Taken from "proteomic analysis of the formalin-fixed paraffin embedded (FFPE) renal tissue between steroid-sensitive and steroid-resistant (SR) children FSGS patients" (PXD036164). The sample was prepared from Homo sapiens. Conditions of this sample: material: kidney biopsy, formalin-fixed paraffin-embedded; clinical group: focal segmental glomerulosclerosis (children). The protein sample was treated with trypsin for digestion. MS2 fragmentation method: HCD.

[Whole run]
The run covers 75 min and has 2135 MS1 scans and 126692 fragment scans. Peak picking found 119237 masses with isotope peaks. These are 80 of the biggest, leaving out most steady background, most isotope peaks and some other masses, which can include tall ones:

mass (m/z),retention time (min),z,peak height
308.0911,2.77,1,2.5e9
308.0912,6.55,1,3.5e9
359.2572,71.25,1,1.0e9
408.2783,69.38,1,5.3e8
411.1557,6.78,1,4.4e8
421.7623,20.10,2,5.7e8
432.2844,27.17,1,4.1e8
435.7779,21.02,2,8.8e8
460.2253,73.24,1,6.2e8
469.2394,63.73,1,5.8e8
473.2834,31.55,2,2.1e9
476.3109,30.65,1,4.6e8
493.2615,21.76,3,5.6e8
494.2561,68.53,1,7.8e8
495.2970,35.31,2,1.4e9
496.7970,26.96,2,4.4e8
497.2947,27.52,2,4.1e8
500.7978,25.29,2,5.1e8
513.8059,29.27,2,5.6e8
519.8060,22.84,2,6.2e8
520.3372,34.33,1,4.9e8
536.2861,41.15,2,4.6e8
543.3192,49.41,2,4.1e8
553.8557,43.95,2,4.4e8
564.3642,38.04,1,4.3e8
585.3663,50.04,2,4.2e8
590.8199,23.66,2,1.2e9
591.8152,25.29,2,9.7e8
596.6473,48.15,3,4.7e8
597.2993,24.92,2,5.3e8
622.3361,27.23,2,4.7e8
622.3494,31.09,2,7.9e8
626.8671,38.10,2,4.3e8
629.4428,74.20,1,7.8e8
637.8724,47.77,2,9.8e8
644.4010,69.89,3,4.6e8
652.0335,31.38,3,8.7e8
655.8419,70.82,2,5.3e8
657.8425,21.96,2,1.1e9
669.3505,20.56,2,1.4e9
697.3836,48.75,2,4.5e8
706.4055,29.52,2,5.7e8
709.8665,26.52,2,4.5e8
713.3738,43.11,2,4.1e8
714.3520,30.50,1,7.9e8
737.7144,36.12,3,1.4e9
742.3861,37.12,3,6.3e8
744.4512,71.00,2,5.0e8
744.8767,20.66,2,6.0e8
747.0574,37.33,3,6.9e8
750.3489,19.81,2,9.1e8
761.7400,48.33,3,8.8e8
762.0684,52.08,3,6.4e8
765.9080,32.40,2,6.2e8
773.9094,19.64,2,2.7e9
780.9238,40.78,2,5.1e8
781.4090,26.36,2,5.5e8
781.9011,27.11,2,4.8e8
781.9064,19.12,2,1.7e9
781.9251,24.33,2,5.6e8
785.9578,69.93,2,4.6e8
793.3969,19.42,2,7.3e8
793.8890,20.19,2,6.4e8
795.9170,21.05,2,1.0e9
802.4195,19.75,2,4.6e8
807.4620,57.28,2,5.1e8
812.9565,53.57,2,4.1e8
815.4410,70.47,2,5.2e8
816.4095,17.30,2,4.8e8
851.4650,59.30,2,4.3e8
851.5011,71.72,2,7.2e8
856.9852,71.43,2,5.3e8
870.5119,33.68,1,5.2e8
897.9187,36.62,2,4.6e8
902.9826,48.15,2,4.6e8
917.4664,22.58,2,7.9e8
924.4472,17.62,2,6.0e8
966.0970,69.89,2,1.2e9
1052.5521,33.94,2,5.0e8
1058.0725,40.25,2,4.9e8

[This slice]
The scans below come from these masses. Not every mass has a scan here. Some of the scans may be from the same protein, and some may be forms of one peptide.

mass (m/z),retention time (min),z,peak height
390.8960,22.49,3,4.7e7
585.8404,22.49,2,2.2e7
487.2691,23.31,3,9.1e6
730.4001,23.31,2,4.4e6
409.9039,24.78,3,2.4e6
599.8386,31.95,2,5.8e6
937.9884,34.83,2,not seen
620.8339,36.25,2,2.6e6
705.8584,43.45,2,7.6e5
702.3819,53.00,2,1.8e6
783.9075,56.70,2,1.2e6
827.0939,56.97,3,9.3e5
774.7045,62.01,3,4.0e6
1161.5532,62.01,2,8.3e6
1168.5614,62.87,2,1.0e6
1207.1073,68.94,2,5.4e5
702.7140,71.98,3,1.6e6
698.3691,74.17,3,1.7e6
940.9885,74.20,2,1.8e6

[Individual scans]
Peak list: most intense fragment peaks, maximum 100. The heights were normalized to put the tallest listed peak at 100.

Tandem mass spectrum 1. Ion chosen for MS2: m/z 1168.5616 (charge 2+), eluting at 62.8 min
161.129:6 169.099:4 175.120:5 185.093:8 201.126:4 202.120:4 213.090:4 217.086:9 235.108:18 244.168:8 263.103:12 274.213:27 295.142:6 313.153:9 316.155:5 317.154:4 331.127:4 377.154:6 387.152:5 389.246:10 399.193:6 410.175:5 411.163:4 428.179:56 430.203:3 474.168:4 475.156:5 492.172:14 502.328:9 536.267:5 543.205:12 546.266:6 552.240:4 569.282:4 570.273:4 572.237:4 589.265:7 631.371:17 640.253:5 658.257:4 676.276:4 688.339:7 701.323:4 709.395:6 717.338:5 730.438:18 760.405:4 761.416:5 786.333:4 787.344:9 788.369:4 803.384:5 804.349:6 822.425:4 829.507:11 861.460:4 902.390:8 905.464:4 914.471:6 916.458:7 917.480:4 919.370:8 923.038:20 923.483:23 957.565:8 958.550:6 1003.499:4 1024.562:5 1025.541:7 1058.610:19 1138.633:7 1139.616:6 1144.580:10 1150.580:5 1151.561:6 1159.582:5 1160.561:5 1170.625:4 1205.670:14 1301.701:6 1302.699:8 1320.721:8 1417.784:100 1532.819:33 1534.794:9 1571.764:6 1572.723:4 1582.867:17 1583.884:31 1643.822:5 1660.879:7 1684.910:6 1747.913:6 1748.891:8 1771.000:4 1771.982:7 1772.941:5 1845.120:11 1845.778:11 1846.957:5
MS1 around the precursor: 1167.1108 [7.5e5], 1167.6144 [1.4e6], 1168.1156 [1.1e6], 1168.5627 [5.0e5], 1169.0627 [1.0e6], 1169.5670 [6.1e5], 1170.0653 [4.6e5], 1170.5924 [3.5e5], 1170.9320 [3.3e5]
Fragment annotation: none
Call: no peptide assigned

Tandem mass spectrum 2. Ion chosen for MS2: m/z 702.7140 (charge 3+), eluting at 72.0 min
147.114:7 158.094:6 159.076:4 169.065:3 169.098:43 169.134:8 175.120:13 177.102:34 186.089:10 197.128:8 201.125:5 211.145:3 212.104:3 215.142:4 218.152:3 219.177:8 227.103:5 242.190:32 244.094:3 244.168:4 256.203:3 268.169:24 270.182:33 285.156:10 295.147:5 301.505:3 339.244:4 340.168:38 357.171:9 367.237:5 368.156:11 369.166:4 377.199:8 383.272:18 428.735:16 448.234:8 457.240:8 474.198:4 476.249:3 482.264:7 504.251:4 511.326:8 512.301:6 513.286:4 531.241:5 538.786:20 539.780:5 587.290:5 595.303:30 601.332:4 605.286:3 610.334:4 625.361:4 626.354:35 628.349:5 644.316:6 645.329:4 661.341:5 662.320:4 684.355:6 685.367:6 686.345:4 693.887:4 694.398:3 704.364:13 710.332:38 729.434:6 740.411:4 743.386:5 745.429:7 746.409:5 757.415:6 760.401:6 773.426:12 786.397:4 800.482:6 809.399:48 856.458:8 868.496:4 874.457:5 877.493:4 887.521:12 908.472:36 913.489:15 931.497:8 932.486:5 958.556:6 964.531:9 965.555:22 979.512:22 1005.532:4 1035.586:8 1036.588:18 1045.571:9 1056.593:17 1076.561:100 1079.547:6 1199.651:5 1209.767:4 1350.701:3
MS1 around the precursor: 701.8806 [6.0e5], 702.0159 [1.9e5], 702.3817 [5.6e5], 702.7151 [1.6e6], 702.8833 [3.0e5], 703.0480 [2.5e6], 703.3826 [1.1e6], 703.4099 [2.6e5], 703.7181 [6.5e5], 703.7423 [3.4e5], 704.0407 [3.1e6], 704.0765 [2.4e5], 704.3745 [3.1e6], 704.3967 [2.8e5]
Fragment annotation: 175.12: y(1) +R, 377.20: y(3) +AM, 448.23: y(4) +A, 595.30: y(5) +F, 710.33: y(6) +D, 809.40: y(7) +V, 908.47: y(8) +V, 979.51: y(9) +A, 1076.56: y(10) +P, 538.79: y(10)++, 270.18: b(2) +[+57.0215]-VI, 383.27: b(3) +L, 511.33: b(4) +Q, 626.35: b(5) +D, 773.43: b(6) +F, 874.46: b(7) +T, 931.50: b(8) +G, 158.09: y(1)-NH3, 856.46: b(7)-H2O, 913.49: b(8)-H2O, 242.19: a(2), 745.43: a(6), 159.08: internal-TG, 169.10: internal-PA, 169.13: internal-VP-CO, 197.13: internal-VP, 244.09: internal-QD, 268.17: internal-VPA, 367.24: internal-VPAV, 482.26: internal-PAVVD, 504.25: internal-LQDF
Call: [+57.0215]-VILQDFTGVPAVVDFAAMR
Estimated confidence: leaning
Protein: Cytoplasmic aconitate hydratase (ACO1, P21399), if the peptide is right

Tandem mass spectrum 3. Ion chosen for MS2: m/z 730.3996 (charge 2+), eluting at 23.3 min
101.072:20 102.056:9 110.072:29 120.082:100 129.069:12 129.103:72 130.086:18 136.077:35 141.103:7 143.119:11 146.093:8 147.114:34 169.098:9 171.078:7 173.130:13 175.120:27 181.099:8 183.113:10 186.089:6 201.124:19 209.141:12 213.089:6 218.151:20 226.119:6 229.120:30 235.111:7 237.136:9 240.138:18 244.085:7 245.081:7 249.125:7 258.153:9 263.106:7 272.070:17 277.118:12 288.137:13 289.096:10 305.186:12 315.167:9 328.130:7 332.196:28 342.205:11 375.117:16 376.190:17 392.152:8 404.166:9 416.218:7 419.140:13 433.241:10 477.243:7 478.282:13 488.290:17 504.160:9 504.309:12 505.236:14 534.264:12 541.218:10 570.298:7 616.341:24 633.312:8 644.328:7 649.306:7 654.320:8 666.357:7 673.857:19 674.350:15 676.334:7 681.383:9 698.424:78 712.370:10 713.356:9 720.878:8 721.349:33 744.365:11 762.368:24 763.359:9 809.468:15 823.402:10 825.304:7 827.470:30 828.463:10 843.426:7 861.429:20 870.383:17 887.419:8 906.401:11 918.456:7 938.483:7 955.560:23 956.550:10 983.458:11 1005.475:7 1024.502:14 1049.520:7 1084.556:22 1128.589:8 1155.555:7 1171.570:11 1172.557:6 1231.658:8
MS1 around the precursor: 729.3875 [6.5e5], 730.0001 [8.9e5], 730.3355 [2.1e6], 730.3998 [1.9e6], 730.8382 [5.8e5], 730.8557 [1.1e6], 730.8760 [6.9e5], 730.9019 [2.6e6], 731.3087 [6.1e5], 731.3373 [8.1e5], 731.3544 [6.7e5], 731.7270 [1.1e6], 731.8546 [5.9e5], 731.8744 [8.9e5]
Fragment annotation: 147.11: y(1) +K, 218.15: y(2) +A, 332.20: y(3) +N, 488.29: y(5) +GV, 698.42: y(7) +PL, 827.47: y(8) +E, 955.56: y(9) +K, 478.28: y(9)++, 1231.66: y(11) +FE, 616.34: y(11)++, 673.86: y(12)++ +D, 229.12: b(2) +ID, 376.19: b(3) +F, 505.24: b(4) +E, 762.37: b(6) +KE, 1128.59: b(10), 129.10: y(1)-H2O, 130.09: y(1)-NH3, 315.17: y(3)-NH3, 681.38: y(7)-NH3, 809.47: y(8)-H2O, 744.37: b(6)-H2O, 201.12: a(2), 102.06: imm E, 120.08: imm F
Call: IDFEKEPLGVNAK
Estimated confidence: confident
Protein: Cytoplasmic aconitate hydratase (ACO1, P21399)
Looks chimeric with: QC[+57.0215]FYEDIAQGTK, charge 2, m/z 730.34; its peaks: 289.10: b(2), 305.19: y(3), 433.24: y(4), 1024.50: y(9), 1171.57: y(10)

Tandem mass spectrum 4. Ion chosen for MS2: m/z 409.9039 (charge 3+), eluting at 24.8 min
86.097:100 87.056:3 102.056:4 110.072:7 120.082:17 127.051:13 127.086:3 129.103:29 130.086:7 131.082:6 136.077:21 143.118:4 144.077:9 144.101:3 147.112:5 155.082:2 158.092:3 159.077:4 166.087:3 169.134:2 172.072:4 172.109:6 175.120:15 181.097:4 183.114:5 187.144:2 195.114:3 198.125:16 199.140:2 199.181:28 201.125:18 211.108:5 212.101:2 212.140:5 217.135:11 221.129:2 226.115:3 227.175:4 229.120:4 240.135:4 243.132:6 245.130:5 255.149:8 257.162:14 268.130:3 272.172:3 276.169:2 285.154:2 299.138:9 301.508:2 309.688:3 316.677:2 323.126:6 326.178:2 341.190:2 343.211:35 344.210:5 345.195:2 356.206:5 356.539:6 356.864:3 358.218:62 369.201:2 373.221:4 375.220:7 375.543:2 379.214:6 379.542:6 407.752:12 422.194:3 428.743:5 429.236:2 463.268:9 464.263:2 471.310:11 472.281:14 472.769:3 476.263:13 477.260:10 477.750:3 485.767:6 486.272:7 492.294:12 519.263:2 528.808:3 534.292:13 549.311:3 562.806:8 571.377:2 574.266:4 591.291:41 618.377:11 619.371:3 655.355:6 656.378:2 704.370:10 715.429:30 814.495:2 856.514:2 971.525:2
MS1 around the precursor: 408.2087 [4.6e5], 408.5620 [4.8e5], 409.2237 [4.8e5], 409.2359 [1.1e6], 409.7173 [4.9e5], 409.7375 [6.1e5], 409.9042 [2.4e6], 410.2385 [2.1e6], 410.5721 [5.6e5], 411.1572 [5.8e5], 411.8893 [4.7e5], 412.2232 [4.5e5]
Fragment annotation: 175.12: y(1) +R, 343.21: y(3) +PA, 172.11: y(3)++, 471.31: y(4) +K, 618.38: y(5) +F, 309.69: y(5)++, 715.43: y(6) +P, 358.22: y(6)++, 814.50: y(7) +V, 407.75: y(7)++, 272.17: y(7)+++, 172.07: b(1) +[+57.0215]-N, 285.15: b(2) +I, 158.09: y(1)-NH3, 326.18: y(3)-NH3, 463.27: y(8)-H2O++, 268.13: b(2)-NH3, 144.08: a(1), 257.16: a(2), 201.13: internal-EV-CO, 211.11: internal-EV-H2O, 217.14: internal-PF-CO, 229.12: internal-EV, 245.13: internal-PF, 276.17: internal-FK, 86.10: imm L/I, 87.06: imm N, 102.06: imm E, 120.08: imm F
Call: [+57.0215]-NIEVPFKPAR
Estimated confidence: fairly confident
Protein: Cytoplasmic aconitate hydratase (ACO1, P21399)

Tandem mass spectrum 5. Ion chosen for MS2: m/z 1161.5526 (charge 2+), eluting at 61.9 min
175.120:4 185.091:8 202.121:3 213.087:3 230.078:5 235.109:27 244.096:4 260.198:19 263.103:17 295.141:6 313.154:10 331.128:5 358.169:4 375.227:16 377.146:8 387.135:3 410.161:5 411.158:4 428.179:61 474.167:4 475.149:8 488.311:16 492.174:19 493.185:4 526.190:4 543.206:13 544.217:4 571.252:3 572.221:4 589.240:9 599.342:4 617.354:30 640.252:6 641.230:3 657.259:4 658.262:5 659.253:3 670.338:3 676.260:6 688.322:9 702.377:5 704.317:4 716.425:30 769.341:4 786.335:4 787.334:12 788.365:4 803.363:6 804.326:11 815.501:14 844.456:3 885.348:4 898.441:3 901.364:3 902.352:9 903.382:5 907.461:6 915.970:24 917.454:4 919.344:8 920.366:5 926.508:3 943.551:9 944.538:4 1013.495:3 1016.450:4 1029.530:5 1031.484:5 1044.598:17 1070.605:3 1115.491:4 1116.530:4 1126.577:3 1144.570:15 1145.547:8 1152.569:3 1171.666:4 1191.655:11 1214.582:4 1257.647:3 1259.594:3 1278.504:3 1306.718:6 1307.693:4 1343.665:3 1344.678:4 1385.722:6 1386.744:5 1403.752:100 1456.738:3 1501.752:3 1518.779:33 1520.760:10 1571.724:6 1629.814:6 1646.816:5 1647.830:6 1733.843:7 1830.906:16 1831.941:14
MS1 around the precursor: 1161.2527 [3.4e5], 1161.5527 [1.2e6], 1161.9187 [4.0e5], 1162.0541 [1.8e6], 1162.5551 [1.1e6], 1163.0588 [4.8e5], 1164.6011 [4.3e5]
Fragment annotation: 260.20: y(2) +LK, 375.23: y(3) +D, 488.31: y(4) +L, 617.35: y(5) +E, 716.43: y(6) +V, 815.50: y(7) +V, 943.55: y(8) +Q, 1044.60: y(9) +T, 1191.66: y(10) +F, 1403.75: y(12) +PD, 702.38: y(12)++, 1518.78: y(13) +D, 1646.82: y(14) +Q, 1733.84: y(15) +S, 1830.91: y(16) +P, 915.97: y(16)++, 263.10: b(2) +DF, 377.15: b(3) +N, 492.17: b(4) +D, 676.26: b(6) +PS, 804.33: b(7) +Q, 919.34: b(8) +D, 1278.50: b(11) +PDF, 599.34: y(5)-H2O, 926.51: y(8)-NH3, 1385.72: y(12)-H2O, 1501.75: y(13)-NH3, 1629.81: y(14)-NH3, 907.46: y(16)-NH3++, 474.17: b(4)-H2O, 475.15: b(4)-NH3, 235.11: a(2), 185.09: internal-PS, 213.09: internal-DP, 230.08: internal-ND, 295.14: internal-PSQ-H2O, 313.15: internal-PSQ, 331.13: internal-SQD, 428.18: internal-DPSQ, 1647.83: y(14) iso1
Call: DFNDPSQDPDFTQVVELDLK
Estimated confidence: confident
Protein: Cytoplasmic aconitate hydratase (ACO1, P21399)

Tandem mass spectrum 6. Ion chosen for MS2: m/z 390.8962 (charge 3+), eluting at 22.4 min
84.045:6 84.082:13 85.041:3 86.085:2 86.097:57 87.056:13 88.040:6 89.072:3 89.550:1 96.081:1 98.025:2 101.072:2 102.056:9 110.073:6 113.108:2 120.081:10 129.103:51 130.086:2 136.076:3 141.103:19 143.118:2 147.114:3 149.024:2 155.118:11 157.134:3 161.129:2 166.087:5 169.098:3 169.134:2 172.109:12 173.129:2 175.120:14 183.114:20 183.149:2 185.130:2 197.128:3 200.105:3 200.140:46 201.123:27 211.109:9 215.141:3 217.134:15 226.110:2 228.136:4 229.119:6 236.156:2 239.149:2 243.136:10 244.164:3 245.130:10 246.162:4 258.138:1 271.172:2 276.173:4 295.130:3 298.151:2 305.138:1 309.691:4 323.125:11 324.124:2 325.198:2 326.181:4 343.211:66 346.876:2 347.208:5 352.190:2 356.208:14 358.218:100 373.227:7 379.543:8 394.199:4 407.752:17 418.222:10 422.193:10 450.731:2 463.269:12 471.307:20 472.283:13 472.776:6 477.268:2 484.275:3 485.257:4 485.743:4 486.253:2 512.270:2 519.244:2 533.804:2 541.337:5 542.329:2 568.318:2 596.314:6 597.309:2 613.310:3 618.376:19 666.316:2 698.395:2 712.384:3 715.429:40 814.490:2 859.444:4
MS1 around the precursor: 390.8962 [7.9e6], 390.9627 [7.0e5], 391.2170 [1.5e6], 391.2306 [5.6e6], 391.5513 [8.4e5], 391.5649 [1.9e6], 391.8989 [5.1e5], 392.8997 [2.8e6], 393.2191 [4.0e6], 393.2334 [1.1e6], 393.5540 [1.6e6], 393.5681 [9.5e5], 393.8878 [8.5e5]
Against scan 4, this peptide measures about 57.02 Da lighter. The peaks in common include scan 4's y(3)++, y(4), y(5), y(5)++, y(6), y(6)++, y(7) and y(7)++. Moved by the same mass: that scan's b(2) to 228.14.
Fragment annotation: 175.12: y(1) +R, 343.21: y(3) +PA, 172.11: y(3)++, 471.31: y(4) +K, 236.16: y(4)++, 618.38: y(5) +F, 309.69: y(5)++, 715.43: y(6) +P, 358.22: y(6)++, 814.49: y(7) +V, 407.75: y(7)++, 228.14: b(2) +NI, 325.20: y(3)-H2O, 326.18: y(3)-NH3, 698.40: y(6)-NH3, 211.11: b(2)-NH3, 87.06: a(1), 200.14: a(2), 141.10: internal-PA-CO, 169.10: internal-PA, 169.13: internal-VP-CO, 197.13: internal-VP, 201.12: internal-EV-CO, 215.14: internal-IE-CO, 217.13: internal-PF-CO, 229.12: internal-EV, 243.14: internal-IE, 245.13: internal-PF, 276.17: internal-FK, 373.23: internal-PFK, 84.05: imm E-H2O, 84.08: imm K-NH3, 86.10: imm L/I, 102.06: imm E, 120.08: imm F
Call: NIEVPFKPAR
Estimated confidence: confident
Protein: Cytoplasmic aconitate hydratase (ACO1, P21399)

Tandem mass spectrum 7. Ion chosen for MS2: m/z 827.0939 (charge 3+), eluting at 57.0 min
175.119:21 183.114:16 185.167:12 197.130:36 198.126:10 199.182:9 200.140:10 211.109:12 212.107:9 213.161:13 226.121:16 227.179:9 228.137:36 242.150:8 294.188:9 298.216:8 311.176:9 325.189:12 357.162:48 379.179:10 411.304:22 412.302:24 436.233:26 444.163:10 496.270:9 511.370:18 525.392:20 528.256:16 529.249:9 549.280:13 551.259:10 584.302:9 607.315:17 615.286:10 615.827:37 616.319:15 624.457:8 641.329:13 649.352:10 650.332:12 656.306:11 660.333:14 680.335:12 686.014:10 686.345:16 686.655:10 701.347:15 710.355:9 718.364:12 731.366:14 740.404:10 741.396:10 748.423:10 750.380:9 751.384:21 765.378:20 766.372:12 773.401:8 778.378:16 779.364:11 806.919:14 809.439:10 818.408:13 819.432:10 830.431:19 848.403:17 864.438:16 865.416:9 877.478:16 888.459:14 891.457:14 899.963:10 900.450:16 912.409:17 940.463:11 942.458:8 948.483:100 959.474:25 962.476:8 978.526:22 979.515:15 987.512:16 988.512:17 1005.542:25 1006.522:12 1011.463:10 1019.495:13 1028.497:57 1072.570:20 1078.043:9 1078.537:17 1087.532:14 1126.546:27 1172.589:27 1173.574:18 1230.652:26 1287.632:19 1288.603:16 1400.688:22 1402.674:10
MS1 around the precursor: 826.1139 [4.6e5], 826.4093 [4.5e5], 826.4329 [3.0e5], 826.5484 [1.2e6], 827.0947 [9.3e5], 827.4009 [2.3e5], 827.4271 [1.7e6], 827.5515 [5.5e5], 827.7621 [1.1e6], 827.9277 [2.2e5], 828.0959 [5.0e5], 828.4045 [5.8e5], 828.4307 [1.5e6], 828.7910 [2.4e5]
Fragment annotation: 175.12: y(1) +R, 436.23: y(3) +FN, 551.26: y(4) +D, 650.33: y(5) +V, 778.38: y(6) +Q, 891.46: y(7) +I, 1172.59: y(9) +H[+57.0215]S, 1287.63: y(10) +D, 1400.69: y(11) +I, 750.38: y(12)++ +V, 806.92: y(13)++ +L, 864.44: y(14)++ +D, 899.96: y(15)++ +A, 948.48: y(16)++ +P, 1028.50: y(17)++ +C[+57.0215], 1078.04: y(18)++ +V, 1126.55: y(19)++ +P, 228.14: b(2) +IN, 325.19: b(3) +P, 751.38: b(13)++, 1019.50: y(17)-H2O++, 211.11: b(2)-NH3, 962.48: b(9)-H2O, 1087.53: b(19)-NH3++, 200.14: a(2), 357.16: internal-PVC[+57.0215], 1078.54: y(18)++ iso1
Call: INPVC[+57.0215]PADLVIDH[+57.0215]SIQVDFNR
Estimated confidence: leaning
Protein: Cytoplasmic aconitate hydratase (ACO1, P21399), if the peptide is right

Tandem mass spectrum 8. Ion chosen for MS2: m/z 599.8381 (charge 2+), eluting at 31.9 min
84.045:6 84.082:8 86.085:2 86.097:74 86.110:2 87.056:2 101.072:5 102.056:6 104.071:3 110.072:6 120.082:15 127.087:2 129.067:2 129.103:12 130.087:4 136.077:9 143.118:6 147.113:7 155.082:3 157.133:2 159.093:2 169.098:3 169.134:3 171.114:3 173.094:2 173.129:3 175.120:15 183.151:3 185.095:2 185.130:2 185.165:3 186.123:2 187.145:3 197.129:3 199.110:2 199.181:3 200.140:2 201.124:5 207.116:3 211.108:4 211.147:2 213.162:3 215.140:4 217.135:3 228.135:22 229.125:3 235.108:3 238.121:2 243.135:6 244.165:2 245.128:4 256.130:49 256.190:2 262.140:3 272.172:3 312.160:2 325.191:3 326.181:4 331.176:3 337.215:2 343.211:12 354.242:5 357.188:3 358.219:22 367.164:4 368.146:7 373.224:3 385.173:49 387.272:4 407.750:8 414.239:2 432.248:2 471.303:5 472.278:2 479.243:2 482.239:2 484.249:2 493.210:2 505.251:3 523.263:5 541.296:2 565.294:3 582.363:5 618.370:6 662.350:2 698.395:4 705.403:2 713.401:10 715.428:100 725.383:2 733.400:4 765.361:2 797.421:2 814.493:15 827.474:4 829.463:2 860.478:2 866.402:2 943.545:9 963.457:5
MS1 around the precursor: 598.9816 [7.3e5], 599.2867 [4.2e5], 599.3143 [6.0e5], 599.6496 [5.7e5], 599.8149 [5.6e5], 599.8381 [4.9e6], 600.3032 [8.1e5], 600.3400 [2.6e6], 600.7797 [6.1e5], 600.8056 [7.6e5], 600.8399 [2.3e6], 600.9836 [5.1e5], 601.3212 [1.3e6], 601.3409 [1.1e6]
Relative to scan 6, this peptide measures about 27.99 Da heavier. Recurring here: scan 6's y(1), y(3), y(4), y(5), y(6), y(6)++, y(7) and y(7)++. Moved by the same mass: that scan's b(2) to 256.13.
Fragment annotation: 175.12: y(1) +R, 343.21: y(3) +PA, 471.30: y(4) +K, 618.37: y(5) +F, 715.43: y(6) +P, 358.22: y(6)++, 814.49: y(7) +V, 407.75: y(7)++, 943.55: y(8) +E, 472.28: y(8)++, 256.13: b(2) +[+27.9949]-NI, 385.17: b(3) +E, 484.25: b(4) +V, 326.18: y(3)-NH3, 698.40: y(6)-NH3, 238.12: b(2)-H2O, 367.16: b(3)-H2O, 368.15: b(3)-NH3, 228.14: a(2), 169.10: internal-PA, 169.13: internal-VP-CO, 197.13: internal-VP, 215.14: internal-IE-CO, 217.14: internal-PF-CO, 243.14: internal-IE, 245.13: internal-PF, 373.22: internal-PFK, 84.05: imm E-H2O, 84.08: imm K-NH3, 86.10: imm L/I, 87.06: imm N, 102.06: imm E, 120.08: imm F
Call: [+27.9949]-NIEVPFKPAR
Estimated confidence: leaning
Protein: Cytoplasmic aconitate hydratase (ACO1, P21399), if the peptide is right

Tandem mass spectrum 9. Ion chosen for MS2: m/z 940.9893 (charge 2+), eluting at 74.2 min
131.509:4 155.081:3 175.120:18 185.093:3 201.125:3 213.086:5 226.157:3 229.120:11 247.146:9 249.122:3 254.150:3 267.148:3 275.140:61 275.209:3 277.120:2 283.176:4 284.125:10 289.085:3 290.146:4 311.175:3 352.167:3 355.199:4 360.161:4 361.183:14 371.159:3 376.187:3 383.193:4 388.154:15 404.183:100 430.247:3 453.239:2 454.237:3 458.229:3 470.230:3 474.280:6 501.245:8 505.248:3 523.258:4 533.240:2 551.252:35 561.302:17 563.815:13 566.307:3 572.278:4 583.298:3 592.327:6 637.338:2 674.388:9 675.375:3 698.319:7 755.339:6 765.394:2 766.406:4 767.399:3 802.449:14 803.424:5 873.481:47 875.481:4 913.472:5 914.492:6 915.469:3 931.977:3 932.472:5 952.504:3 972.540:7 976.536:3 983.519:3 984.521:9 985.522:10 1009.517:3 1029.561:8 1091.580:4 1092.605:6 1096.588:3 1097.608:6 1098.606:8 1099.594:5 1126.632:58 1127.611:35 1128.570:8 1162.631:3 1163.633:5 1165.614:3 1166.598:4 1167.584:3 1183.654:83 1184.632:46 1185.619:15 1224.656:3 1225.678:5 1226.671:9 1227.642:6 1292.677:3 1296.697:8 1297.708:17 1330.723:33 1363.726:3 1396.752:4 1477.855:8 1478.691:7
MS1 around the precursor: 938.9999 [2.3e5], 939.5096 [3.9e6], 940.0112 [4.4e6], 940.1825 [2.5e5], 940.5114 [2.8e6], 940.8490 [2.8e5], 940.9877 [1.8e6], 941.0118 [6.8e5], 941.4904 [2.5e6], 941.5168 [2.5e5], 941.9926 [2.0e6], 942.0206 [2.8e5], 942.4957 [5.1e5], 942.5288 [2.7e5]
Fragment annotation: 175.12: y(1) +R, 290.15: y(2) +D, 361.18: y(3) +A, 561.30: y(5) +SI, 674.39: y(6) +L, 802.45: y(7) +Q, 873.48: y(8) +A, 972.54: y(9) +V, 1029.56: y(10) +G, 1126.63: y(11) +P, 563.82: y(11)++, 1183.65: y(12) +G, 592.33: y(12)++, 1330.72: y(13) +F, 275.14: b(2) +[+27.9949]-FV, 404.18: b(3) +E, 551.25: b(4) +F, 698.32: b(5) +F, 755.34: b(6) +G, 1165.61: y(12)-H2O, 1166.60: y(12)-NH3, 533.24: b(4)-H2O, 247.15: a(2), 376.19: a(3), 523.26: a(4), 931.98: prec-H2O++, 932.47: prec-NH3++, 155.08: internal-GP, 201.13: internal-LS, 229.12: internal-VE, 249.12: internal-EF-CO, 254.15: internal-PGV, 277.12: internal-EF, 311.18: internal-GPGV, 352.17: internal-FFG
Call: [+27.9949]-FVEFFGPGVAQLSIADR
Estimated confidence: fairly confident
Protein: Cytoplasmic aconitate hydratase (ACO1, P21399)

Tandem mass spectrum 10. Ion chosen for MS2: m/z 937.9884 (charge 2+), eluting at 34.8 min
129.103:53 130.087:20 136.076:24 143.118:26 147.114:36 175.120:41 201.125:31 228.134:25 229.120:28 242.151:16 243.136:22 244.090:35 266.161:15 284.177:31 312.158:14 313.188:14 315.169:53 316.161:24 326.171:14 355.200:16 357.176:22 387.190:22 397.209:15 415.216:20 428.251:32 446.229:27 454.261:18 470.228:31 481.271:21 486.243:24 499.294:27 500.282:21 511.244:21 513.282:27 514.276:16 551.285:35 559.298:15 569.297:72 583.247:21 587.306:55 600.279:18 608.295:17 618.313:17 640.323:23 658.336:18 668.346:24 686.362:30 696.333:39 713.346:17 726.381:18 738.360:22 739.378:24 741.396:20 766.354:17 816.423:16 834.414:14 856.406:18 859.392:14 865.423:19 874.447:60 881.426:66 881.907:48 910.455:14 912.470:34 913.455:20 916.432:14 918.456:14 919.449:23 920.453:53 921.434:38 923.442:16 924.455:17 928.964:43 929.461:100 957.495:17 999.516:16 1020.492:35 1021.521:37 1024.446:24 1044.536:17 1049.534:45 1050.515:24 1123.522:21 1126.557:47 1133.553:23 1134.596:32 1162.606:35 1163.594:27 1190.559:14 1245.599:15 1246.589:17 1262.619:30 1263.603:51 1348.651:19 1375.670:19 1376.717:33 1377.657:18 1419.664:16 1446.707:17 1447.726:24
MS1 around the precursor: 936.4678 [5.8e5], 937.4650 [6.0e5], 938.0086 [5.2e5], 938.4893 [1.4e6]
Fragment annotation: 147.11: y(1) +K, 284.18: y(2) +H, 513.28: y(4) +TQ, 726.38: y(6) +NV, 912.47: y(7) +W, 1049.53: y(8) +H, 1162.61: y(9) +L, 816.42: y(13)++, 244.09: b(2) +QD, 357.18: b(3) +I, 713.35: b(6) +ENI, 1263.60: b(10), 129.10: y(1)-H2O, 130.09: y(1)-NH3, 266.16: y(2)-H2O, 686.36: y(11)-H2O++, 865.42: y(14)-NH3++, 583.25: b(5)-NH3, 696.33: b(6)-NH3, 1245.60: b(10)-H2O, 1246.59: b(10)-NH3, 1446.71: b(12)-NH3, 856.41: b(14)-NH3++, 928.96: prec-H2O++, 929.46: prec-NH3++, 315.17: internal-NVT
Call: QDIENILHWNVTQHK
Estimated confidence: confident
Protein: Cytoplasmic aconitate hydratase (ACO1, P21399)

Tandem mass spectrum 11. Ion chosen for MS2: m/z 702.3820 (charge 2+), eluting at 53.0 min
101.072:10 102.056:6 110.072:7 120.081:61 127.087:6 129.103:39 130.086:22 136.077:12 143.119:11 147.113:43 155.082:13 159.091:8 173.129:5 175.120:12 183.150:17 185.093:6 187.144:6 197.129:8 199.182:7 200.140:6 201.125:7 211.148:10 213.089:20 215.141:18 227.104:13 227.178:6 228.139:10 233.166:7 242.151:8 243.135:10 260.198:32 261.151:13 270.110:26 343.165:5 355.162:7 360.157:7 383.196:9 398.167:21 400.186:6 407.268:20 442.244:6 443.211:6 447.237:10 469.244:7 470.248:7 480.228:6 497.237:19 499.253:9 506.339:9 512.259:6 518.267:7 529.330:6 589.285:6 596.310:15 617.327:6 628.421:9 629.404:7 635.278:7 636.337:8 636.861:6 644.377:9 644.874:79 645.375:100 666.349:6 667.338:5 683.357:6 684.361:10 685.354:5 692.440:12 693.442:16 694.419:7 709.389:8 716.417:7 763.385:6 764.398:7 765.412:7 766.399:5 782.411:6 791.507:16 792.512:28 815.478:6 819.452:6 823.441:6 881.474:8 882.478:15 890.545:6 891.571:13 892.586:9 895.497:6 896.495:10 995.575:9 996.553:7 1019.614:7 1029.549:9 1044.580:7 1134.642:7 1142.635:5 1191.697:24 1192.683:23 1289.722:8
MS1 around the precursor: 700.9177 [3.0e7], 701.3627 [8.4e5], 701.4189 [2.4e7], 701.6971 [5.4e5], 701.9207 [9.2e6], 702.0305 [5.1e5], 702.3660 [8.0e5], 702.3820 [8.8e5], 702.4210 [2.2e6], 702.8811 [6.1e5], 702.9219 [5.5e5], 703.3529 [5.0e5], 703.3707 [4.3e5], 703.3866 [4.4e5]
Compared with scan 5, this peptide measures about 918.34 Da lighter. Recurring here: scan 5's y(2), y(6) and y(9). Moved by the same mass: scan 5's b(11) to 360.16 (b(3) here).
Fragment annotation: 147.11: y(1) +K, 260.20: y(2) +L, 716.42: y(6), 815.48: y(7) +V, 1044.58: y(9) +TQ, 213.09: b(2) +PD, 360.16: b(3) +F, 129.10: y(1)-H2O, 130.09: y(1)-NH3, 185.09: a(2), 101.07: imm Q, 102.06: imm E, 120.08: imm F
Call: PDFTQVVELDLK
Estimated confidence: leaning
Protein: Cytoplasmic aconitate hydratase (ACO1, P21399), if the peptide is right

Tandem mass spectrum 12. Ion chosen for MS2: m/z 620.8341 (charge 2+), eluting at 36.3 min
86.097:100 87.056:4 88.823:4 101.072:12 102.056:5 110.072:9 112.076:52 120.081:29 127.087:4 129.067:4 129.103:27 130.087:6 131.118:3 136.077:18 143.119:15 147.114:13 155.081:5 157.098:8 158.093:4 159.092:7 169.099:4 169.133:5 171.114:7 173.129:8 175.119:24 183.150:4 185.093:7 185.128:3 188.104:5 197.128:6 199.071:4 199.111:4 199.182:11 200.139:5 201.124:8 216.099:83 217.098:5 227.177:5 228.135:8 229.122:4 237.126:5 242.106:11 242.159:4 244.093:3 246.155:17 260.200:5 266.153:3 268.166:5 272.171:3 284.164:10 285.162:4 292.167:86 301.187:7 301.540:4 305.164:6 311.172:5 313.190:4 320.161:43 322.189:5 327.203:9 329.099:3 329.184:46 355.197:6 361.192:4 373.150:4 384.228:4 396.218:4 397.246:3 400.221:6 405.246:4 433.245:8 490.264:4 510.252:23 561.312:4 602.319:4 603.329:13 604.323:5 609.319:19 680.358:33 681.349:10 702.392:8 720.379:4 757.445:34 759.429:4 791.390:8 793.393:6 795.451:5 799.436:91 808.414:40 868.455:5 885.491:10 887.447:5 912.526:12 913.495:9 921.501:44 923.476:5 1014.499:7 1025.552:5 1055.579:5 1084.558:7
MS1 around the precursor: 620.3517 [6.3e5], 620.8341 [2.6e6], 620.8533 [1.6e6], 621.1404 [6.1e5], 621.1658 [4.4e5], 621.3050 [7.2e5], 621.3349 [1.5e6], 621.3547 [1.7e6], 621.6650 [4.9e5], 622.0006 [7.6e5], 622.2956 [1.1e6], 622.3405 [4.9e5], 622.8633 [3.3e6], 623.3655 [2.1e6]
Fragment annotation: 175.12: y(1) +R, 322.19: y(2) +F, 510.25: y(4) +GM, 609.32: y(5) +V, 305.16: y(5)++, 680.36: y(6) +A, 808.41: y(7) +Q, 921.50: y(8) +L, 1084.56: y(9) +Y, 320.16: b(2) +K[+27.9949]Y, 433.25: b(3) +L, 561.31: b(4) +Q, 158.09: y(1)-NH3, 791.39: y(7)-NH3, 129.10: a(1), 292.17: a(2), 405.25: a(3), 143.12: internal-AV-CO, 157.10: internal-VG, 171.11: internal-AV, 228.14: internal-AVG, 313.19: internal-LQA, 86.10: imm L/I, 101.07: imm Q, 120.08: imm F, 136.08: imm Y
Call: K[+27.9949]YLQAVGMFR
Estimated confidence: fairly confident
Protein: Cytoplasmic aconitate hydratase (ACO1, P21399)

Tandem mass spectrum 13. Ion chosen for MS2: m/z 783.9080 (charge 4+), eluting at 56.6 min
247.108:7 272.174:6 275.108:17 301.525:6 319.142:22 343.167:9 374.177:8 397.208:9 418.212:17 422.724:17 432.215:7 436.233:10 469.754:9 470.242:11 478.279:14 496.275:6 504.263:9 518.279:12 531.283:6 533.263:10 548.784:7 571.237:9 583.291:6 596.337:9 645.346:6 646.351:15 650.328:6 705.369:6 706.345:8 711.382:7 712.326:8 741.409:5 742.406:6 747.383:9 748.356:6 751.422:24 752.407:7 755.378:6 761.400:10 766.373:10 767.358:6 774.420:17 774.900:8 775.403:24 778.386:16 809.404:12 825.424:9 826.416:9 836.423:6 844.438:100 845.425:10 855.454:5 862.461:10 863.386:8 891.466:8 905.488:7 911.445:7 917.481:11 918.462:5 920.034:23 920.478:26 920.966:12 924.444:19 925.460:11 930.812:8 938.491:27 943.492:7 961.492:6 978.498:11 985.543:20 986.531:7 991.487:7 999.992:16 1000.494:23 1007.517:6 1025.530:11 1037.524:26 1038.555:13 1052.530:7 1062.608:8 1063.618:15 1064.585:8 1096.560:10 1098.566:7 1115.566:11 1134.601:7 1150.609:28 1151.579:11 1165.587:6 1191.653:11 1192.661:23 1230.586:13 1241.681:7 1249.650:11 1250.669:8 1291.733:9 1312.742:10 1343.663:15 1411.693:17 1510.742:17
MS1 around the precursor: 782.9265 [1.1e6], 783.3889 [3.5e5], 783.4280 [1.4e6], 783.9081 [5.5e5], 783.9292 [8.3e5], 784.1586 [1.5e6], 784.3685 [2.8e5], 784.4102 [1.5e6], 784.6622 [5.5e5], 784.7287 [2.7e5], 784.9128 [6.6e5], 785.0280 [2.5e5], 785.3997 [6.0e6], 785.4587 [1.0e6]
Fragment annotation: 436.23: y(3) +FNR, 650.33: y(5) +VD, 778.39: y(6) +Q, 891.47: y(7) +I, 978.50: y(8) +S, 1115.57: y(9) +H, 1230.59: y(10) +D, 1343.66: y(11) +I, 999.99: y(17)++, 855.45: y(22)+++, 930.81: y(24)+++ +PE, 343.17: b(4), 938.49: b(9), 469.75: b(9)++, 518.28: b(10)++ +P, 1134.60: b(11) +V, 961.49: y(8)-NH3, 911.45: y(16)-NH3++, 991.49: y(17)-NH3++, 920.48: b(9)-H2O, 943.49: b(18)-NH3++, 1000.49: b(19)-H2O++, 397.21: internal-PADL, 496.28: internal-PADLV
Call: LGGDPEK[+14.0157]INPVC[+57.0215]PADLVIDHSIQVDFNR
Estimated confidence: doubtful
Close rivals: LGGDPE[+14.0157]KINPVC[+57.0215]PADLVIDHSIQVDFNR [doubtful]
Protein: Cytoplasmic aconitate hydratase (ACO1, P21399), if the peptide is right

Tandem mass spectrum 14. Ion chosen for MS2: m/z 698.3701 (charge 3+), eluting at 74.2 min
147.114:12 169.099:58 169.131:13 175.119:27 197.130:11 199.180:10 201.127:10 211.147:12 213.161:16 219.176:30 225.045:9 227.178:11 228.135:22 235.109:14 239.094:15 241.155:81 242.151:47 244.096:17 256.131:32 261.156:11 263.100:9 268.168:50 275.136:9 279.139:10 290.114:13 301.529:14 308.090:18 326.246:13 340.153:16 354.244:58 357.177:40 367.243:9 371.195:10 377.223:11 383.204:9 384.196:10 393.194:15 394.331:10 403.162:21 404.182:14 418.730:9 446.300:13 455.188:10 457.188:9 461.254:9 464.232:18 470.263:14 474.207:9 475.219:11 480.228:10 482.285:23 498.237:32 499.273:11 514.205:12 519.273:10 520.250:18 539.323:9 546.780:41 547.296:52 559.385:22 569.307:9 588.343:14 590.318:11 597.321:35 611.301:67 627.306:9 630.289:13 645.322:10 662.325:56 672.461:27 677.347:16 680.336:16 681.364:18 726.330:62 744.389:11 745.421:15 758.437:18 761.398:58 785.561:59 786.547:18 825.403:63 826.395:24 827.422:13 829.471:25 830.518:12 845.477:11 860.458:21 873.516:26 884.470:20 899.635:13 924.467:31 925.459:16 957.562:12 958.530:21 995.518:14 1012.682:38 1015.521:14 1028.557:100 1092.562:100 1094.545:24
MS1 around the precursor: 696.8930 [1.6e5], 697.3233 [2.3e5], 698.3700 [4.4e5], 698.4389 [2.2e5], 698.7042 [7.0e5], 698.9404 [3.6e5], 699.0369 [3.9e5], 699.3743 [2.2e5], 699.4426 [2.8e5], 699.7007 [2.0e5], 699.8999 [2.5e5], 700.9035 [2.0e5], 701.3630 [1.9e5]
Fragment annotation: 175.12: y(1) +R, 393.19: y(3) +AM[+15.9949], 464.23: y(4) +A, 611.30: y(5) +F, 726.33: y(6) +D, 825.40: y(7) +V, 924.47: y(8) +V, 995.52: y(9) +A, 1092.56: y(10) +P, 546.78: y(10)++, 241.16: b(2) +[+27.9949]-VI, 354.24: b(3) +L, 597.32: b(5) +QD, 744.39: b(6) +F, 662.33: y(6)-CH4SO, 761.40: y(7)-CH4SO, 1028.56: y(10)-CH4SO, 827.42: b(7)-H2O, 884.47: b(8)-H2O, 213.16: a(2), 326.25: a(3), 268.17: internal-VPA, 357.18: internal-LQD, 470.26: internal-ILQD
Call: [+27.9949]-VILQDFTGVPAVVDFAAM[+15.9949]R
Estimated confidence: fairly confident
Protein: Cytoplasmic aconitate hydratase (ACO1, P21399)

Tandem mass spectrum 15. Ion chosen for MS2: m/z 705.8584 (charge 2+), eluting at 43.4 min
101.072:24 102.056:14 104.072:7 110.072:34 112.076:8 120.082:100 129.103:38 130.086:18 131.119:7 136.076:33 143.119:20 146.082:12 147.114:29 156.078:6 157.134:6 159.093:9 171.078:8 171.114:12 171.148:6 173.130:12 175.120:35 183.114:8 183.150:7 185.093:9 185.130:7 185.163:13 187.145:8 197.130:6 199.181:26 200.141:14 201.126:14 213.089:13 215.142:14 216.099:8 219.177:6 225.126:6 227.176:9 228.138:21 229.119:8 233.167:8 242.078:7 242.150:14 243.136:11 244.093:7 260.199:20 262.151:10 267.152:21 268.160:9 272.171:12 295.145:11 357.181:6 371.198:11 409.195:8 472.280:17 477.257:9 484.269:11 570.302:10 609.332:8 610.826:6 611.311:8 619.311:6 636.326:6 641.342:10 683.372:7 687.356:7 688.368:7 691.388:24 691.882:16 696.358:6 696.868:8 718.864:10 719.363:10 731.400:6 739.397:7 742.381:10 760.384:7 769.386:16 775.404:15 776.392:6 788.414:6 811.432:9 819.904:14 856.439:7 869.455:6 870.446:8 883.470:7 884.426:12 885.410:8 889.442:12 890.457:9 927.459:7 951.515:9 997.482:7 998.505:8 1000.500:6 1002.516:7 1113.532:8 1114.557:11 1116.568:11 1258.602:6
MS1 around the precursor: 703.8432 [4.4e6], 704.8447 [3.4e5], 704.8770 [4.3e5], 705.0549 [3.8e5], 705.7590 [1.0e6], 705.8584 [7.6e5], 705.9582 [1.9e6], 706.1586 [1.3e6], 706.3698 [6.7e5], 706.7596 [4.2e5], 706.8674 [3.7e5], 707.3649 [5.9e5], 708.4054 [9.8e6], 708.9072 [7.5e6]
Fragment annotation: 175.12: y(1) +R, 262.15: y(2) +S, 619.31: y(5) +LED, 775.40: y(6) +K[+27.9949], 889.44: y(7) +N, 1002.52: y(8) +L, 1116.57: y(9) +N, 295.15: b(2) +FF, 409.20: b(3) +N, 636.33: b(5) +LN, 267.15: a(2), 102.06: imm E, 120.08: imm F
Call: FFNLNK[+27.9949]LEDSR
Estimated confidence: leaning
Protein: Cytoplasmic aconitate hydratase (ACO1, P21399), if the peptide is right

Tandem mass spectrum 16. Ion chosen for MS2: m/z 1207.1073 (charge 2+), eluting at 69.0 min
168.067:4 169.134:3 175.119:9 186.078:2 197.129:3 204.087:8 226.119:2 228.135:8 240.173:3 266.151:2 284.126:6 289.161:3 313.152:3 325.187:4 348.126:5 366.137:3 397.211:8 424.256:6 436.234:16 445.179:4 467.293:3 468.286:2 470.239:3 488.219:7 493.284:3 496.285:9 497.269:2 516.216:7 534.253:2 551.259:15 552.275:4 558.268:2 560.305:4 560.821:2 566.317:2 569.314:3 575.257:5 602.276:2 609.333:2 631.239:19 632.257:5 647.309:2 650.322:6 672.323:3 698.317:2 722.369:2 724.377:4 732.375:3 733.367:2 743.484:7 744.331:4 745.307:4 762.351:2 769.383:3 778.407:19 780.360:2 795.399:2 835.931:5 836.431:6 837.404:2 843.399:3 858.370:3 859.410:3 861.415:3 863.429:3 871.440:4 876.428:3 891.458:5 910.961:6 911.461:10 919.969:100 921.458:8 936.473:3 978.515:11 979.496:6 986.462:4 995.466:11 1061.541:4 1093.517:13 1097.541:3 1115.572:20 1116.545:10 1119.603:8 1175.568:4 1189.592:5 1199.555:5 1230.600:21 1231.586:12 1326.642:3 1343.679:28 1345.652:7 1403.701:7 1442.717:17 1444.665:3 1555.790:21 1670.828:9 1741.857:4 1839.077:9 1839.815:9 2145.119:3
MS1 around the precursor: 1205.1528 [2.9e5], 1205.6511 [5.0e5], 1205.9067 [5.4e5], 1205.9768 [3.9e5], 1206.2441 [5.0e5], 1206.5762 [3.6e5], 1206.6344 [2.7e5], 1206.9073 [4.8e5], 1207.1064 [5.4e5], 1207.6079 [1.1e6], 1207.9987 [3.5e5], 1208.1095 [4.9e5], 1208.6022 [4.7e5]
Fragment annotation: 175.12: y(1) +R, 289.16: y(2) +N, 436.23: y(3) +F, 551.26: y(4) +D, 650.32: y(5) +V, 891.46: y(7) +IQ, 978.52: y(8) +S, 1115.57: y(9) +H, 1230.60: y(10) +D, 1343.68: y(11) +I, 1442.72: y(12) +V, 778.41: y(13)++ +L, 1670.83: y(14) +D, 835.93: y(14)++, 1741.86: y(15) +A, 871.44: y(15)++, 919.97: y(16)++ +P, 995.47: y(17)++ +C[+47.9847], 1093.52: y(19)++ +PV, 228.14: b(2) +IN, 325.19: b(3) +P, 424.26: b(4) +V, 575.26: b(5) +C[+47.9847], 858.37: b(8) +PAD, 1097.54: y(9)-H2O, 1326.64: y(11)-NH3, 910.96: y(16)-H2O++, 911.46: y(16)-NH3++, 986.46: y(17)-H2O++, 169.13: internal-PV-CO, 197.13: internal-PV, 284.13: internal-PAD, 397.21: internal-PADL, 516.22: internal-PVC[+47.9847]PA, 631.24: internal-PVC[+47.9847]PAD, 836.43: y(14)++ iso1
Call: INPVC[+47.9847]PADLVIDHSIQVDFNR
Estimated confidence: fairly confident
Protein: Cytoplasmic aconitate hydratase (ACO1, P21399)

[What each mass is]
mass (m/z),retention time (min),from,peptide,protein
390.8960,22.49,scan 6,NIEVPFKPAR,ACO1
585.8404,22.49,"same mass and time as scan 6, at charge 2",NIEVPFKPAR,ACO1
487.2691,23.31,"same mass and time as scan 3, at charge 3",IDFEKEPLGVNAK,ACO1
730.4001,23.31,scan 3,IDFEKEPLGVNAK,ACO1
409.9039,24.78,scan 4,[+57.0215]-NIEVPFKPAR,ACO1
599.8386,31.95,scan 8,[+27.9949]-NIEVPFKPAR (uncertain),"ACO1, if the peptide is right"
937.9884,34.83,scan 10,QDIENILHWNVTQHK,ACO1
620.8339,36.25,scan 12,K[+27.9949]YLQAVGMFR,ACO1
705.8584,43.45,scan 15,FFNLNK[+27.9949]LEDSR (uncertain),"ACO1, if the peptide is right"
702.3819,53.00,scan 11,PDFTQVVELDLK (uncertain),"ACO1, if the peptide is right"
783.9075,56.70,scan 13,LGGDPEK[+14.0157]INPVC[+57.0215]PADLVIDHSIQVDFNR (only a guess),"ACO1, if the peptide is right"
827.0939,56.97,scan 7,INPVC[+57.0215]PADLVIDH[+57.0215]SIQVDFNR (uncertain),"ACO1, if the peptide is right"
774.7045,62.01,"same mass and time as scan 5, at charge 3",DFNDPSQDPDFTQVVELDLK,ACO1
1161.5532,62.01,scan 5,DFNDPSQDPDFTQVVELDLK,ACO1
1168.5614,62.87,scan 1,not assigned,-
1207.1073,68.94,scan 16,INPVC[+47.9847]PADLVIDHSIQVDFNR,ACO1
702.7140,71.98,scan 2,[+57.0215]-VILQDFTGVPAVVDFAAMR (uncertain),"ACO1, if the peptide is right"
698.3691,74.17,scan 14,[+27.9949]-VILQDFTGVPAVVDFAAM[+15.9949]R,ACO1
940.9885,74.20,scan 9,[+27.9949]-FVEFFGPGVAQLSIADR,ACO1

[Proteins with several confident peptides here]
- Scans 3, 4, 5, 6, 9, 10, 12, 14 and 16: 8 peptides of Cytoplasmic aconitate hydratase (ACO1, P21399). These scans cover residues 58-101, 114-134, 277-293, 335-364 and 568-580 of its 889 residues. Scans 2, 7, 8, 11, 13 and 15 may belong here too.